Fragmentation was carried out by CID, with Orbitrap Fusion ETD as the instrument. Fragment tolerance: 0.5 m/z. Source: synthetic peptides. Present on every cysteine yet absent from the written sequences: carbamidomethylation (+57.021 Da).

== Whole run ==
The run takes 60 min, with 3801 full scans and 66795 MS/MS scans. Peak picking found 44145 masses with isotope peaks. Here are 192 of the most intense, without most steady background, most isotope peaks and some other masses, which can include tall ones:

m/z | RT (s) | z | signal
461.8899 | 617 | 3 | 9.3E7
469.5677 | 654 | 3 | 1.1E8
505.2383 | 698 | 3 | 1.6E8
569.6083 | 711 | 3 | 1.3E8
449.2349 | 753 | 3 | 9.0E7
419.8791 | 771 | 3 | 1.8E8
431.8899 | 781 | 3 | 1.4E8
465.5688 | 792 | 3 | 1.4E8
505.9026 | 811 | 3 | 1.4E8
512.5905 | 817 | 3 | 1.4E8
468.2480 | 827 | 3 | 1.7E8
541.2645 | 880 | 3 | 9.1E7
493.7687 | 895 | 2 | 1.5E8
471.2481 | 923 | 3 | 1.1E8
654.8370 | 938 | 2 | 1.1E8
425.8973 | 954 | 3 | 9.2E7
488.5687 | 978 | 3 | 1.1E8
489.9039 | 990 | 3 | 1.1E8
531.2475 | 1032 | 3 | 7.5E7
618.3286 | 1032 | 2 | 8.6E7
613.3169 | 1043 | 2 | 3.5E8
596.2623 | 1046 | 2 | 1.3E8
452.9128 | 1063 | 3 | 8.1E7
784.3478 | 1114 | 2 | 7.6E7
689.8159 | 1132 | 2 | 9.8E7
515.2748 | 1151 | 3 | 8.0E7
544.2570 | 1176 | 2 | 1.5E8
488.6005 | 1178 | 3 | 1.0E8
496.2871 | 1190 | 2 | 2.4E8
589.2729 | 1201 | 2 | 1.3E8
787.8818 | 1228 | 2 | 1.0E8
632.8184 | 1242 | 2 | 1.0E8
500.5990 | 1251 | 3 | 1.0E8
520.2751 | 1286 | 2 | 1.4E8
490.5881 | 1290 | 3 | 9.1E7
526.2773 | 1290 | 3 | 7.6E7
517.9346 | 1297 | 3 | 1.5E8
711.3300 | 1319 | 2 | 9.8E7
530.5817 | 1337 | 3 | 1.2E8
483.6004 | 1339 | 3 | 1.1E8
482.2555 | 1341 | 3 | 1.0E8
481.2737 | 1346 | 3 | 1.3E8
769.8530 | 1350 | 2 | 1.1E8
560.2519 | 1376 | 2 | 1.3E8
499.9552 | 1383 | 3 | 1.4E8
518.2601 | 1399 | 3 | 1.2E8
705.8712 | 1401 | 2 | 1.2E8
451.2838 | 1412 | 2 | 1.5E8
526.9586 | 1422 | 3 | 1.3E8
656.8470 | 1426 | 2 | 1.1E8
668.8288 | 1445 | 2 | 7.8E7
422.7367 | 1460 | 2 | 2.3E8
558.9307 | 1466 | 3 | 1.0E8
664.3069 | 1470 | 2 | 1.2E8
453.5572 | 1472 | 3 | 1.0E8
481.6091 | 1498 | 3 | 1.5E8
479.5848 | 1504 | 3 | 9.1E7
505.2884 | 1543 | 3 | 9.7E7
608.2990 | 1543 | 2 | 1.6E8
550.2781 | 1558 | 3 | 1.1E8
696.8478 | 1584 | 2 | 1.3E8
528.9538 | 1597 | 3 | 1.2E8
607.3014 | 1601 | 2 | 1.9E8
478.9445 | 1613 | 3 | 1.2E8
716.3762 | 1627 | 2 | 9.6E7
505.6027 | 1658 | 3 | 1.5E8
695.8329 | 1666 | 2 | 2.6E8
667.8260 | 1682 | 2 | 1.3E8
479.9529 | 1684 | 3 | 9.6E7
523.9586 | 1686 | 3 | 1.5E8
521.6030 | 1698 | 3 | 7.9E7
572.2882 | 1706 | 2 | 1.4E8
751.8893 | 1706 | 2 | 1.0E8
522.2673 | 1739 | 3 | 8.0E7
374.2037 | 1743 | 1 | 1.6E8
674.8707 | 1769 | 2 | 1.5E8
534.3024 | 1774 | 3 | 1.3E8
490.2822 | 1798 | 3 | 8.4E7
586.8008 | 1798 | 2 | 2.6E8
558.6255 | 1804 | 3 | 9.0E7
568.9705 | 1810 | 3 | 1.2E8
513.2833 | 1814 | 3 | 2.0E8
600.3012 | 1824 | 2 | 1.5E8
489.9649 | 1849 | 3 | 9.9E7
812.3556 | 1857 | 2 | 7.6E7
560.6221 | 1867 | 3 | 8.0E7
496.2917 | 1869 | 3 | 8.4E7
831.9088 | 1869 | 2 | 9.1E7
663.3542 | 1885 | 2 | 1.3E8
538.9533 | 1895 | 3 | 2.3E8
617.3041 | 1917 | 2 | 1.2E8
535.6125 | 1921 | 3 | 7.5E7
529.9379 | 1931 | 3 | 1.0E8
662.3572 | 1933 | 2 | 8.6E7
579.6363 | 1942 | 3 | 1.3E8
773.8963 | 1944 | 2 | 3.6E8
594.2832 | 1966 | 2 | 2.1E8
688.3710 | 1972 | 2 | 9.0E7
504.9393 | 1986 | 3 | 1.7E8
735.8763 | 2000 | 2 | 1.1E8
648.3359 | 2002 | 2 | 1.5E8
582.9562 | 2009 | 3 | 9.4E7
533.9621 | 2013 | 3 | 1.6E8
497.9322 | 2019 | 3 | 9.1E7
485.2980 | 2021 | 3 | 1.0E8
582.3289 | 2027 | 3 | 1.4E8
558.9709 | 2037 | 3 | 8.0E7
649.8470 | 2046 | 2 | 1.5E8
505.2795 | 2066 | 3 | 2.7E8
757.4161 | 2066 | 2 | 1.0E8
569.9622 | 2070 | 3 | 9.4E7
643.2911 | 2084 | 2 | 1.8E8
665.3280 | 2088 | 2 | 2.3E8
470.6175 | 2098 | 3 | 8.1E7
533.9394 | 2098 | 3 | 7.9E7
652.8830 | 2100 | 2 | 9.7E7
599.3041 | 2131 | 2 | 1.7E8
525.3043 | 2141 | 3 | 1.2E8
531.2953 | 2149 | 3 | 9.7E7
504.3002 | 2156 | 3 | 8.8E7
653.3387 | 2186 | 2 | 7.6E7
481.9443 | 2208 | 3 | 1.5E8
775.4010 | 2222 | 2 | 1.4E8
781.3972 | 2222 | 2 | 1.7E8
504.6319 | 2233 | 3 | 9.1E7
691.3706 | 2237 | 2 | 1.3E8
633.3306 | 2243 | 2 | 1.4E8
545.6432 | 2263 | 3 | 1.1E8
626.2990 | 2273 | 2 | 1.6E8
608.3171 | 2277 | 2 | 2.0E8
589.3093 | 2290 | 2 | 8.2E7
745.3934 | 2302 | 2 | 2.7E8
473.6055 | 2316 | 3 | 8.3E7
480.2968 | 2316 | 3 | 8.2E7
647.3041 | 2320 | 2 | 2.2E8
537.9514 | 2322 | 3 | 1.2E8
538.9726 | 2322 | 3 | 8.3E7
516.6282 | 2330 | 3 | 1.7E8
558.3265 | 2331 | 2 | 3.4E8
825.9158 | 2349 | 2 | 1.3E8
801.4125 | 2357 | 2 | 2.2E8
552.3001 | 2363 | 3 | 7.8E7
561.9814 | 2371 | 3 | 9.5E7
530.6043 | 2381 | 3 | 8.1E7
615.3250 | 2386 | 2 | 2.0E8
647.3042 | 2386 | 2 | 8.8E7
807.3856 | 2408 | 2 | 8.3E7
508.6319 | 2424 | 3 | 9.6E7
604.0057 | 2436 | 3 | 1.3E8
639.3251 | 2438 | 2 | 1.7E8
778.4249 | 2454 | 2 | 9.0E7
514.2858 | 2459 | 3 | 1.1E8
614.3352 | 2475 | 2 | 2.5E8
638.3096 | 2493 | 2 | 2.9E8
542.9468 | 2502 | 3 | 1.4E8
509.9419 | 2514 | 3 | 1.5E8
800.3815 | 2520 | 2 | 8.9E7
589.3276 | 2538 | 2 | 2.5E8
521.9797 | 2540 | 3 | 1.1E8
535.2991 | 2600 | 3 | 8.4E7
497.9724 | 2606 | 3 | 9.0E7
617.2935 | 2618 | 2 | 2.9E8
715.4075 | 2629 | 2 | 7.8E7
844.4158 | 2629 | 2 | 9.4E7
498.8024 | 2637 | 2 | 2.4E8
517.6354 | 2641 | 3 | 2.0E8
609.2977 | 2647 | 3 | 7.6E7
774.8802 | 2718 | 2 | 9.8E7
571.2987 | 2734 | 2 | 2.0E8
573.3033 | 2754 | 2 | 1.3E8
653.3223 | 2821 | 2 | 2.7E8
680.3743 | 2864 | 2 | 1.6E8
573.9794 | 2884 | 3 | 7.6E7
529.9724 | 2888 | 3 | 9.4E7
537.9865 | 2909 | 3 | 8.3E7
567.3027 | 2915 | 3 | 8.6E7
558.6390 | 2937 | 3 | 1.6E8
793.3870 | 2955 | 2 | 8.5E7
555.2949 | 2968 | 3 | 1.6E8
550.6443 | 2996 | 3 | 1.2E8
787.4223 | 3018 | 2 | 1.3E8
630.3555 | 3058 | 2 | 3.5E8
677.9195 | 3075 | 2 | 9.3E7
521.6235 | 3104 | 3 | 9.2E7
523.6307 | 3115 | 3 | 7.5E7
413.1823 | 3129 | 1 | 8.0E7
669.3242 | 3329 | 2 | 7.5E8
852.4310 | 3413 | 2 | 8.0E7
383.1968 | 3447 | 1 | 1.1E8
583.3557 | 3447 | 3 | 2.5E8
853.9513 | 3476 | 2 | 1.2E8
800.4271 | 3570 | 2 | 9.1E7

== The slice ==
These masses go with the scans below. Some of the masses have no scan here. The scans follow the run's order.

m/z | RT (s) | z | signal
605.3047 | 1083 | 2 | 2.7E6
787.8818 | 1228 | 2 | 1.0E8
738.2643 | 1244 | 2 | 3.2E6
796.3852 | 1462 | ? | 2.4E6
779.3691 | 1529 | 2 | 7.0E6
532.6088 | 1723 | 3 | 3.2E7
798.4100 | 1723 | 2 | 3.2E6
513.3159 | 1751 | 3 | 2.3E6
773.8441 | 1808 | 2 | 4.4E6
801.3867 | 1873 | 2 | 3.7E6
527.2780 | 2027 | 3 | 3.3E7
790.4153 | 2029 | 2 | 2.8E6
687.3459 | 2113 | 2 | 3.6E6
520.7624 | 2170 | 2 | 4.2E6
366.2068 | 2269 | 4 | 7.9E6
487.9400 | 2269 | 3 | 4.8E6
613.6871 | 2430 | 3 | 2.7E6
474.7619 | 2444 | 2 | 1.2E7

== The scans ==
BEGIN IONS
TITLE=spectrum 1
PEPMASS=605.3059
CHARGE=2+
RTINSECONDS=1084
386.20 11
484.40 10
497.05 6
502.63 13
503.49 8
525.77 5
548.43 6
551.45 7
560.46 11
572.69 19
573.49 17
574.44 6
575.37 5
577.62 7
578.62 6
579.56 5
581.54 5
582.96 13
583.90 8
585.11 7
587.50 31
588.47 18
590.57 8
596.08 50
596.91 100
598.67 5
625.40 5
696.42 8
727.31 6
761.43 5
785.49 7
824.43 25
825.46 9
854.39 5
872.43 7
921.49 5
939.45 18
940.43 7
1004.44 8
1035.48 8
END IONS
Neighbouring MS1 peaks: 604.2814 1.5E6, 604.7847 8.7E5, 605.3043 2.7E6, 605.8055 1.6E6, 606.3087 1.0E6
Sequence: NRDGAASLSYR, probability 0.99
Assigned peaks: 386.20 [b3]; 548.43 [y10^2+]; 596.08 [precursor-H2O^2+]; 625.40 [y5]; 696.42 [y6]; 785.49 [b8]; 824.43 [y8]; 825.46 [y8 isotope]; 854.39 [b9-H2O]; 872.43 [b9]; 921.49 [y9-H2O]; 939.45 [y9]; 940.43 [y9 isotope]; 1035.48 [b10]

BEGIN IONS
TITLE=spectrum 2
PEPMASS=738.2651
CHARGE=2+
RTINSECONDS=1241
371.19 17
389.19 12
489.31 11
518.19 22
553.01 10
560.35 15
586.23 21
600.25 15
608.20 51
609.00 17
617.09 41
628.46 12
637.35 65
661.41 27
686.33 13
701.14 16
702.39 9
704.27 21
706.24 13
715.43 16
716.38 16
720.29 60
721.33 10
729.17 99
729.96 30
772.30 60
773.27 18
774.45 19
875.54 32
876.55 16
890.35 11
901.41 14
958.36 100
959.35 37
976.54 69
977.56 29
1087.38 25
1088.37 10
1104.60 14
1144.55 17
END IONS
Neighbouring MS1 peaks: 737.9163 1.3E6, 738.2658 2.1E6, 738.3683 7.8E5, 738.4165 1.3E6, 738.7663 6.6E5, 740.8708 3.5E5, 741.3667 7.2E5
Sequence: SDWEGEGEEDHEG, probability 0.99
Assigned peaks: 371.19 [b3-H2O]; 389.19 [b3]; 518.19 [b4]; 586.23 [y5]; 637.35 [y11^2+]; 704.27 [b6]; 729.17 [precursor-H2O^2+]; 772.30 [y7]; 773.27 [y7 isotope]; 890.35 [b8]; 901.41 [y8]; 958.36 [y9]; 959.35 [y9 isotope]; 1087.38 [y10]; 1088.37 [y10 isotope]

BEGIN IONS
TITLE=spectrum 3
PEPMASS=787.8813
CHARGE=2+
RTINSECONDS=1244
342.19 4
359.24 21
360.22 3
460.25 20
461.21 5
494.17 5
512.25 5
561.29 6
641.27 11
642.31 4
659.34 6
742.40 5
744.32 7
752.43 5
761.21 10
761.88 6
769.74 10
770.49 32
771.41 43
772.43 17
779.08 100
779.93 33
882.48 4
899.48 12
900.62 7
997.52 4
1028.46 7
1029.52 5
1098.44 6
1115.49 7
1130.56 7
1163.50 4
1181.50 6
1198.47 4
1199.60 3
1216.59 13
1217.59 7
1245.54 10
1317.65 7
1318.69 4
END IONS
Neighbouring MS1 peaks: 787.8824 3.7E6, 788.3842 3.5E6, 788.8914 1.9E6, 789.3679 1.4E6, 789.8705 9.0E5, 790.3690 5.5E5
Sequence: QETSTEQPLTTPDK, probability 0.99
Assigned peaks: 359.24 [y3 or b3]; 460.25 [y4]; 461.21 [y4 isotope]; 561.29 [y5]; 771.41 [y7]; 772.43 [y7 isotope]; 779.08 [precursor-H2O^2+]; 882.48 [y8-NH3]; 899.48 [y8]; 900.62 [y8 isotope]; 997.52 [b9-NH3]; 1028.46 [y9]; 1029.52 [y9 isotope]; 1098.44 [b10-NH3]; 1115.49 [b10]; 1216.59 [y11 or b11]; 1317.65 [y12]; 1318.69 [y12 isotope]

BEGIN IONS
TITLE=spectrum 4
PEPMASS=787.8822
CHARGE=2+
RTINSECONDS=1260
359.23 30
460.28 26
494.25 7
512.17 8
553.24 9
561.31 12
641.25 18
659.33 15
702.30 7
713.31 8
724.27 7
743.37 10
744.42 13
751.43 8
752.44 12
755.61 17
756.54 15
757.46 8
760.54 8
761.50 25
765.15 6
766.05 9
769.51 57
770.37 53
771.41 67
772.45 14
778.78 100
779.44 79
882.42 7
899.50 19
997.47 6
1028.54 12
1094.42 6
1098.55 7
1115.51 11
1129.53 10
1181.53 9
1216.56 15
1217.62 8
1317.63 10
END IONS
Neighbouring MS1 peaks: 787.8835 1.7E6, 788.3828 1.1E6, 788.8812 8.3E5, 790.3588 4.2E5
Same precursor as scan 3 and at about the same time. Recurring here: that scan's b10, y4, y5, y7, y8, y9 and y12.
Sequence: QETSTEQPLTTPDK, probability 0.99
Assigned peaks: 359.23 [y3 or b3]; 460.28 [y4]; 561.31 [y5]; 659.33 [b6-NH3 or y12^2+]; 771.41 [y7]; 772.45 [y7 isotope]; 778.78 [precursor-H2O^2+]; 882.42 [y8-NH3]; 899.50 [y8]; 997.47 [b9-NH3]; 1028.54 [y9]; 1098.55 [b10-NH3]; 1115.51 [b10]; 1129.53 [y10]; 1216.56 [y11 or b11]; 1317.63 [y12]

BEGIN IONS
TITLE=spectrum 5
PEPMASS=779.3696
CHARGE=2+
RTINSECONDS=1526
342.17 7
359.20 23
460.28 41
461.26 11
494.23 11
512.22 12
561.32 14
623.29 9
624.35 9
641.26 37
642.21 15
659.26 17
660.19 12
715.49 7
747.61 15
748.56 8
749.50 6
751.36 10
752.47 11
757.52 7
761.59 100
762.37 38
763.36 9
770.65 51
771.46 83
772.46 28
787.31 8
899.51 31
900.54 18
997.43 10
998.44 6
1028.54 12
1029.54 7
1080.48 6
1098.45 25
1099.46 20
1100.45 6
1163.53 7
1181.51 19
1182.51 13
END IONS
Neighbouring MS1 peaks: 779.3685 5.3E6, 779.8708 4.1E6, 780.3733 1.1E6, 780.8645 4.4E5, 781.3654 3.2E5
Compared with scan 3, this peptide measures about 17.02 Da lighter. The peaks in common include scan 3's y4, y5, y7, y8 and y9. Shifted by that mass: scan 3's b10 to 1098.45.
Sequence: [Gln->pyro-Glu]-QETSTEQPLTTPDK, probability 0.99
Assigned peaks: 359.20 [y3]; 460.28 [y4]; 461.26 [y4 isotope]; 512.22 [b5-H2O]; 561.32 [y5]; 641.26 [b6-H2O]; 659.26 [b6]; 770.65 [precursor-H2O^2+]; 771.46 [y7]; 772.46 [y7 isotope]; 787.31 [b7]; 899.51 [y8]; 900.54 [y8 isotope]; 997.43 [b9]; 998.44 [b9 isotope]; 1028.54 [y9]; 1029.54 [y9 isotope]; 1080.48 [b10-H2O]; 1098.45 [b10]; 1099.46 [b10 isotope]; 1181.51 [b11-H2O]

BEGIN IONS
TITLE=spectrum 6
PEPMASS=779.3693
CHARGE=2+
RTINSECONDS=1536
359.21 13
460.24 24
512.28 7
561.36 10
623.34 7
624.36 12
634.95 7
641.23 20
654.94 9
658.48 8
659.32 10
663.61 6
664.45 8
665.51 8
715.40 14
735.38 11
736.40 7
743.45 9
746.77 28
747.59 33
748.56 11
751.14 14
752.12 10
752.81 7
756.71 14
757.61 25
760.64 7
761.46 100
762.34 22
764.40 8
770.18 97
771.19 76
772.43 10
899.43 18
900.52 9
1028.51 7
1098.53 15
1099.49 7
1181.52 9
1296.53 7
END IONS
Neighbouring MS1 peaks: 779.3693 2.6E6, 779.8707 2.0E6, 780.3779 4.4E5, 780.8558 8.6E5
Same precursor as scan 5 and at about the same time. Shared peaks include scan 5's b6, b10, y3, y4, y5, y8 and y9.
Sequence: [Gln->pyro-Glu]-QETSTEQPLTTPDK, probability 0.99
Assigned peaks: 359.21 [y3]; 460.24 [y4]; 512.28 [b5-H2O]; 561.36 [y5]; 641.23 [b6-H2O]; 659.32 [b6]; 770.18 [precursor-H2O^2+]; 899.43 [y8]; 900.52 [y8 isotope]; 1028.51 [y9]; 1098.53 [b10]; 1099.49 [b10 isotope]; 1181.52 [b11-H2O]; 1296.53 [b12]

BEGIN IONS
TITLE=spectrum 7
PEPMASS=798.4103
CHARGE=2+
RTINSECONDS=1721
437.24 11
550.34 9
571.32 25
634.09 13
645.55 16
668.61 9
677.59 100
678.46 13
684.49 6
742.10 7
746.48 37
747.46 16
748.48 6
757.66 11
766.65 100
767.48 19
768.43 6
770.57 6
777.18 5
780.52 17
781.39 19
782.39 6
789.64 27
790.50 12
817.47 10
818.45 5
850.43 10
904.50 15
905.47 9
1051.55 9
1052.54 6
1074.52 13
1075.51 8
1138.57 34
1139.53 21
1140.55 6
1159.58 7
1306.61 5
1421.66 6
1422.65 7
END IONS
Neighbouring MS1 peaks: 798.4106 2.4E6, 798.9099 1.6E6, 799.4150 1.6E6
Sequence: IESKSM[Oxidation]SAPVIFDR, probability 0.99
Assigned peaks: 437.24 [y3]; 550.34 [y4]; 634.09 [y11^2+]; 677.59 [y12^2+]; 742.10 [y13^2+]; 746.48 [y6]; 747.46 [y6 isotope]; 789.64 [precursor-H2O^2+]; 817.47 [y7]; 818.45 [y7 isotope]; 850.43 [b8]; 904.50 [y8]; 905.47 [y8 isotope]; 1051.55 [y9]; 1052.54 [y9 isotope]; 1138.57 [y10]; 1139.53 [y10 isotope]; 1159.58 [b11]; 1306.61 [b12]; 1421.66 [b13]; 1422.65 [b13 isotope]

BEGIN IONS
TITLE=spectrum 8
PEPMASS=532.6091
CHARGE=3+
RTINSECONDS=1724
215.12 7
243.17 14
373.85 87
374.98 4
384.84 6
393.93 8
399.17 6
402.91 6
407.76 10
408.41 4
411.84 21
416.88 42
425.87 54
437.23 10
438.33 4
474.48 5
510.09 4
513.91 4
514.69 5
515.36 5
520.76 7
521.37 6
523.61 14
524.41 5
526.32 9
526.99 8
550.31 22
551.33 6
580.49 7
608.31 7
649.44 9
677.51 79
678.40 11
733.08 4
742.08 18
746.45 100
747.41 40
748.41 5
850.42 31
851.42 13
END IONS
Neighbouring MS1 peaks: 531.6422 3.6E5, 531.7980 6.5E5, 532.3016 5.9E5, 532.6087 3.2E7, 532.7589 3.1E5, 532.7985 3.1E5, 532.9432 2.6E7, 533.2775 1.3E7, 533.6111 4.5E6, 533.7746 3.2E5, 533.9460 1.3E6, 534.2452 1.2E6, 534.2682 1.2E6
The same neutral mass as scan 7, at another charge and at about the same time. The peaks in common include scan 7's b8, y3, y4, y6, y12^2+ and y13^2+.
Sequence: IESKSM[Oxidation]SAPVIFDR, probability 0.99
Assigned peaks: 215.12 [a2]; 243.17 [b2]; 373.85 [y6^2+]; 416.88 [b8-H2O^2+]; 425.87 [b8^2+]; 437.23 [y3]; 438.33 [y3 isotope]; 474.48 [b9^2+]; 523.61 [b10^2+]; 526.32 [y9^2+]; 550.31 [y4]; 551.33 [y4 isotope]; 580.49 [b11^2+]; 649.44 [y5]; 677.51 [y12^2+]; 742.08 [y13^2+]; 746.45 [y6]; 747.41 [y6 isotope]; 850.42 [b8]; 851.42 [b8 isotope]

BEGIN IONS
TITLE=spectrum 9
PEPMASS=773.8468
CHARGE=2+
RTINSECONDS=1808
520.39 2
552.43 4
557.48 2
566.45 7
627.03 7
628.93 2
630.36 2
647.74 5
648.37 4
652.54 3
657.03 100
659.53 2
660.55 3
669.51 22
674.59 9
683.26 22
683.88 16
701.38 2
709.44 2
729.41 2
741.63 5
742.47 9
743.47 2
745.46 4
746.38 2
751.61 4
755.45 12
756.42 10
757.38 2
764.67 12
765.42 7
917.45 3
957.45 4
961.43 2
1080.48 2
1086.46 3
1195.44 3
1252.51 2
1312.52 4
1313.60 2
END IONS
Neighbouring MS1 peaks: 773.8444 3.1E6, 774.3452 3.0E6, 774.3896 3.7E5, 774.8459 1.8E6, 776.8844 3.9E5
Sequence: YAPEEGNRYDGIY, probability 0.99
Assigned peaks: 630.36 [y5]; 657.03 [y11^2+]; 683.26 [b12^2+ or y12-H2O^2+]; 764.67 [precursor-H2O^2+]; 917.45 [b8]; 957.45 [y8]; 1080.48 [b9]; 1086.46 [y9]; 1195.44 [b10]; 1252.51 [b11]; 1312.52 [y11]; 1313.60 [y11 isotope]

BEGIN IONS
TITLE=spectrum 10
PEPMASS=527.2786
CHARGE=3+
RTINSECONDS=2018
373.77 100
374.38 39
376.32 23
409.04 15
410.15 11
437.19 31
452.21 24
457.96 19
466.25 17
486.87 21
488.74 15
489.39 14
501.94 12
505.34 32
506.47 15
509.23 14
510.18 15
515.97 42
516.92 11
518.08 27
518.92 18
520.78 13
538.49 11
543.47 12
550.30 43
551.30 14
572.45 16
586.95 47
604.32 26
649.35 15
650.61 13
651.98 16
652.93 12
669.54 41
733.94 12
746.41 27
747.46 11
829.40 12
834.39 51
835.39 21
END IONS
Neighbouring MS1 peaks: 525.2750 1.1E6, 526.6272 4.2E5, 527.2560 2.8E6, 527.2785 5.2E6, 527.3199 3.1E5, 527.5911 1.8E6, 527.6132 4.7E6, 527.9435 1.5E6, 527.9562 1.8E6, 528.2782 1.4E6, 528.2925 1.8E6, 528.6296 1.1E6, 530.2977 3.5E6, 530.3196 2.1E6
Relative to scan 8, this peptide measures about 15.99 Da lighter. The peaks in common include that scan's y3, y4, y5 and y6. Shifted by that mass, divided by the ion's charge: scan 8's b8 to 834.39, b9^2+ to 466.25, b10^2+ to 515.97, b11^2+ to 572.45, y12^2+ to 669.54.
Sequence: IESKSMSAPVIFDR, probability 0.99
Assigned peaks: 437.19 [y3]; 466.25 [b9^2+]; 515.97 [b10^2+]; 550.30 [y4]; 551.30 [y4 isotope]; 572.45 [b11^2+]; 649.35 [y5]; 669.54 [y12^2+]; 733.94 [y13^2+]; 746.41 [y6]; 747.46 [y6 isotope]; 834.39 [b8]; 835.39 [b8 isotope]

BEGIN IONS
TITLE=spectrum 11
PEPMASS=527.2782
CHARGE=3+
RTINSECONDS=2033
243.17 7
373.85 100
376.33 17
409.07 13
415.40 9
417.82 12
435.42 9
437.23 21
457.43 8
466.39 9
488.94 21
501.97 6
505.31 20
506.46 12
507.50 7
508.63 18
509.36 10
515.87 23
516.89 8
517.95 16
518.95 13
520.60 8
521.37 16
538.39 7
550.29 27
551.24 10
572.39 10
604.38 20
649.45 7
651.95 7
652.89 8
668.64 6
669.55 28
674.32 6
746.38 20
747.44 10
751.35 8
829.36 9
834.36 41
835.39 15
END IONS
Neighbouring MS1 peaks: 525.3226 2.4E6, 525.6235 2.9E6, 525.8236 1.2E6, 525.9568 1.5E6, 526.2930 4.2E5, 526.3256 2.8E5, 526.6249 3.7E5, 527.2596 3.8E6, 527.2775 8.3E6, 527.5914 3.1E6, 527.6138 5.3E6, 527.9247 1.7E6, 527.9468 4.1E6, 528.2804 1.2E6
The same precursor as scan 10 and at about the same time. Recurring here: scan 10's b9^2+, b10^2+, b11^2+, y3, y4, y5, y6 and y12^2+.
Sequence: IESKSMSAPVIFDR, probability 0.99
Assigned peaks: 243.17 [b2]; 373.85 [y6^2+ or b7-NH3^2+]; 417.82 [b8^2+ or y11^3+]; 437.23 [y3]; 457.43 [b9-H2O^2+]; 466.39 [b9^2+]; 515.87 [b10^2+]; 521.37 [precursor-H2O^3+]; 550.29 [y4]; 551.24 [y4 isotope]; 572.39 [b11^2+]; 649.45 [y5]; 669.55 [y12^2+]; 746.38 [y6]; 747.44 [y6 isotope]; 834.36 [b8]; 835.39 [b8 isotope]

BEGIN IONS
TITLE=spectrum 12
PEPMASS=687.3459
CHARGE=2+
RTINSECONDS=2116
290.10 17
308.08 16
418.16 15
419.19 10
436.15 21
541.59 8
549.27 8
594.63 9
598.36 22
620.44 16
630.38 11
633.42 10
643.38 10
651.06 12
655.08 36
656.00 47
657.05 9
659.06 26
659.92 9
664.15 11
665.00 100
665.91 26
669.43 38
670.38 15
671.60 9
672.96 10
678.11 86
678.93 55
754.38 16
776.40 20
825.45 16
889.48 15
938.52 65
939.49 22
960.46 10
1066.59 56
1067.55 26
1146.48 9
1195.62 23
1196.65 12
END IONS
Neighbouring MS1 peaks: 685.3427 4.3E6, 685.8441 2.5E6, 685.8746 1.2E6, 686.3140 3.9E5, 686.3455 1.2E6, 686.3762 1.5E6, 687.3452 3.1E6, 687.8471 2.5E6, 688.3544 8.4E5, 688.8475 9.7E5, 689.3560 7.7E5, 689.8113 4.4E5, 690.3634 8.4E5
Sequence: LNDAALRALQEC, probability 0.99
Assigned peaks: 290.10 [y2-H2O]; 308.08 [y2]; 418.16 [y3-H2O]; 436.15 [y3]; 549.27 [y4]; 598.36 [b6]; 678.11 [precursor-H2O^2+]; 754.38 [b7]; 776.40 [y6]; 825.45 [b8]; 889.48 [y7]; 938.52 [b9]; 939.49 [b9 isotope]; 960.46 [y8]; 1066.59 [b10]; 1067.55 [b10 isotope]; 1146.48 [y10]; 1195.62 [b11]; 1196.65 [b11 isotope]

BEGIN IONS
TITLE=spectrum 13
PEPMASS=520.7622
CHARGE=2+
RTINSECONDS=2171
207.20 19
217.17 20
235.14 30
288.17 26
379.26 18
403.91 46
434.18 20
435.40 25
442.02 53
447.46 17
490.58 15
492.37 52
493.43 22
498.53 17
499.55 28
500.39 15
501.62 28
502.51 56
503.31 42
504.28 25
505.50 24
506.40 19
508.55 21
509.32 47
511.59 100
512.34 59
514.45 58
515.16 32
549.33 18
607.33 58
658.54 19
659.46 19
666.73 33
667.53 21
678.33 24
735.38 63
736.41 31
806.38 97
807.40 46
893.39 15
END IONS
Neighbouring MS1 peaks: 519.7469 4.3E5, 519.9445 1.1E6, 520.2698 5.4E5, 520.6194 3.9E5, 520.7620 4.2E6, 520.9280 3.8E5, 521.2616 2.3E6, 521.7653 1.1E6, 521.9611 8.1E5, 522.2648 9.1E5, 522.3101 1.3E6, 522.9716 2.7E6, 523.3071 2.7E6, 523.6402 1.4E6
Sequence: FSAGADIRGF, probability 0.99
Assigned peaks: 207.20 [a2]; 217.17 [b2-H2O]; 235.14 [b2]; 288.17 [b3-H2O]; 379.26 [y3]; 403.91 [y8^2+]; 434.18 [b5]; 447.46 [y9^2+]; 492.37 [y4]; 493.43 [y4 isotope]; 511.59 [precursor-H2O^2+]; 549.33 [b6]; 607.33 [y5]; 678.33 [y6]; 735.38 [y7]; 736.41 [y7 isotope]; 806.38 [y8]; 807.40 [y8 isotope]; 893.39 [y9]

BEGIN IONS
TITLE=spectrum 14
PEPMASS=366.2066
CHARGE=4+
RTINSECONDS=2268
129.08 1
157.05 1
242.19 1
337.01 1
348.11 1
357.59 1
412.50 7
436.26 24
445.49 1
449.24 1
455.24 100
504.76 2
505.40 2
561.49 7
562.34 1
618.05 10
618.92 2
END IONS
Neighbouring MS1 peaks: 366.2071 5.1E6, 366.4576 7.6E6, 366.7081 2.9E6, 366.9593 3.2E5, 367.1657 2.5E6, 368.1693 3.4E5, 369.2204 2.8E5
Sequence: VGALLHFGNMKFK, probability 0.99
Assigned peaks: 412.50 [y10^3+]; 455.24 [b9^2+ or y12^3+]; 504.76 [y8^2+]; 561.49 [y9^2+]; 618.05 [y10^2+]

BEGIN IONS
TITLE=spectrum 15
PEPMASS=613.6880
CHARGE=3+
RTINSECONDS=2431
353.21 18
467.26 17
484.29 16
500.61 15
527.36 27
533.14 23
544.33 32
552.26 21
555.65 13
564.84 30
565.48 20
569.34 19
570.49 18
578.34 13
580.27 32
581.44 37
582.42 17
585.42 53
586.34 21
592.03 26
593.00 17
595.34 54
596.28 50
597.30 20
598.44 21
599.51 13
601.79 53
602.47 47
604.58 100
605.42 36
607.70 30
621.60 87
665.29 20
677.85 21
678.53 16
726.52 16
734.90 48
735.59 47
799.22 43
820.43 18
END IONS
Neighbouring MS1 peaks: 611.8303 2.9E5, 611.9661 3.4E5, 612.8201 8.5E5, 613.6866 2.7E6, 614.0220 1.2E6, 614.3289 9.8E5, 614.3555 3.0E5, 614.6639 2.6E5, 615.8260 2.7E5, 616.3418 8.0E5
Sequence: ELQNLIQELQQARKK, probability 0.90
Assigned peaks: 353.21 [b3-H2O]; 467.26 [b4-H2O]; 564.84 [y9^2+]; 598.44 [b5]; 607.70 [precursor-H2O^3+]; 621.60 [y10^2+]; 677.85 [y11^2+]; 734.90 [y12^2+]; 799.22 [y13^2+]

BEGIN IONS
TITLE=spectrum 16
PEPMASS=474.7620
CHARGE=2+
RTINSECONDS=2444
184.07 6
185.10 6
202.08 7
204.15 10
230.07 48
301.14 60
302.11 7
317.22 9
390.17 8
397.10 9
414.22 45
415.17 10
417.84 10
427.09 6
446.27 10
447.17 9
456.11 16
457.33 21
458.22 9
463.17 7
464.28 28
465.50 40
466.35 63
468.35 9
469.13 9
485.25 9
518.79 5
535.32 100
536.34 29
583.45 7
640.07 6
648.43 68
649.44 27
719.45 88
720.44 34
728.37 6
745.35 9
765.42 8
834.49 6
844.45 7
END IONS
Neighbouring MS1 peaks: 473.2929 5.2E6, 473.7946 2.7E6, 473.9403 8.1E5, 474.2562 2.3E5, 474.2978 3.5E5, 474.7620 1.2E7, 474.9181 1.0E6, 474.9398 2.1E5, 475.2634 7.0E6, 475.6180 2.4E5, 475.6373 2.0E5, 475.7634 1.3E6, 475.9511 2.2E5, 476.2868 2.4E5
Sequence: NDALAFLGK, probability 0.99
Assigned peaks: 202.08 [a2]; 204.15 [y2]; 230.07 [b2]; 301.14 [b3]; 317.22 [y3]; 397.10 [b4-NH3]; 414.22 [b4]; 415.17 [b4 isotope]; 417.84 [y8^2+]; 446.27 [y4-H2O]; 464.28 [y4]; 465.50 [precursor-H2O^2+]; 485.25 [b5]; 535.32 [y5]; 536.34 [y5 isotope]; 648.43 [y6]; 649.44 [y6 isotope]; 719.45 [y7]; 720.44 [y7 isotope]; 728.37 [b7-NH3]; 745.35 [b7]; 834.49 [y8]

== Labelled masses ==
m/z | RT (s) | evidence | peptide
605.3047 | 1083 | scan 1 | NRDGAASLSYR
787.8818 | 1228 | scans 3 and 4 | QETSTEQPLTTPDK
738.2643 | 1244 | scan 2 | SDWEGEGEEDHEG
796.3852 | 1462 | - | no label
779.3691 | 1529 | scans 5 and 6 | [Gln->pyro-Glu]-QETSTEQPLTTPDK
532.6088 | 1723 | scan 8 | IESKSM[Oxidation]SAPVIFDR
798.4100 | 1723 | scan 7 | IESKSM[Oxidation]SAPVIFDR
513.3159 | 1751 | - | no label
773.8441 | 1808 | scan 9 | YAPEEGNRYDGIY
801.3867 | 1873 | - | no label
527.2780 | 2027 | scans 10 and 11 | IESKSMSAPVIFDR
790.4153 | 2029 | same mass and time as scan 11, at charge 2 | IESKSMSAPVIFDR
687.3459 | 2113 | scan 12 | LNDAALRALQEC
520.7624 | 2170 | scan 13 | FSAGADIRGF
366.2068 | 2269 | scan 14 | VGALLHFGNMKFK
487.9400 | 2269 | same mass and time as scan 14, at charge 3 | VGALLHFGNMKFK
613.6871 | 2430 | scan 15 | ELQNLIQELQQARKK
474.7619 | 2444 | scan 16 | NDALAFLGK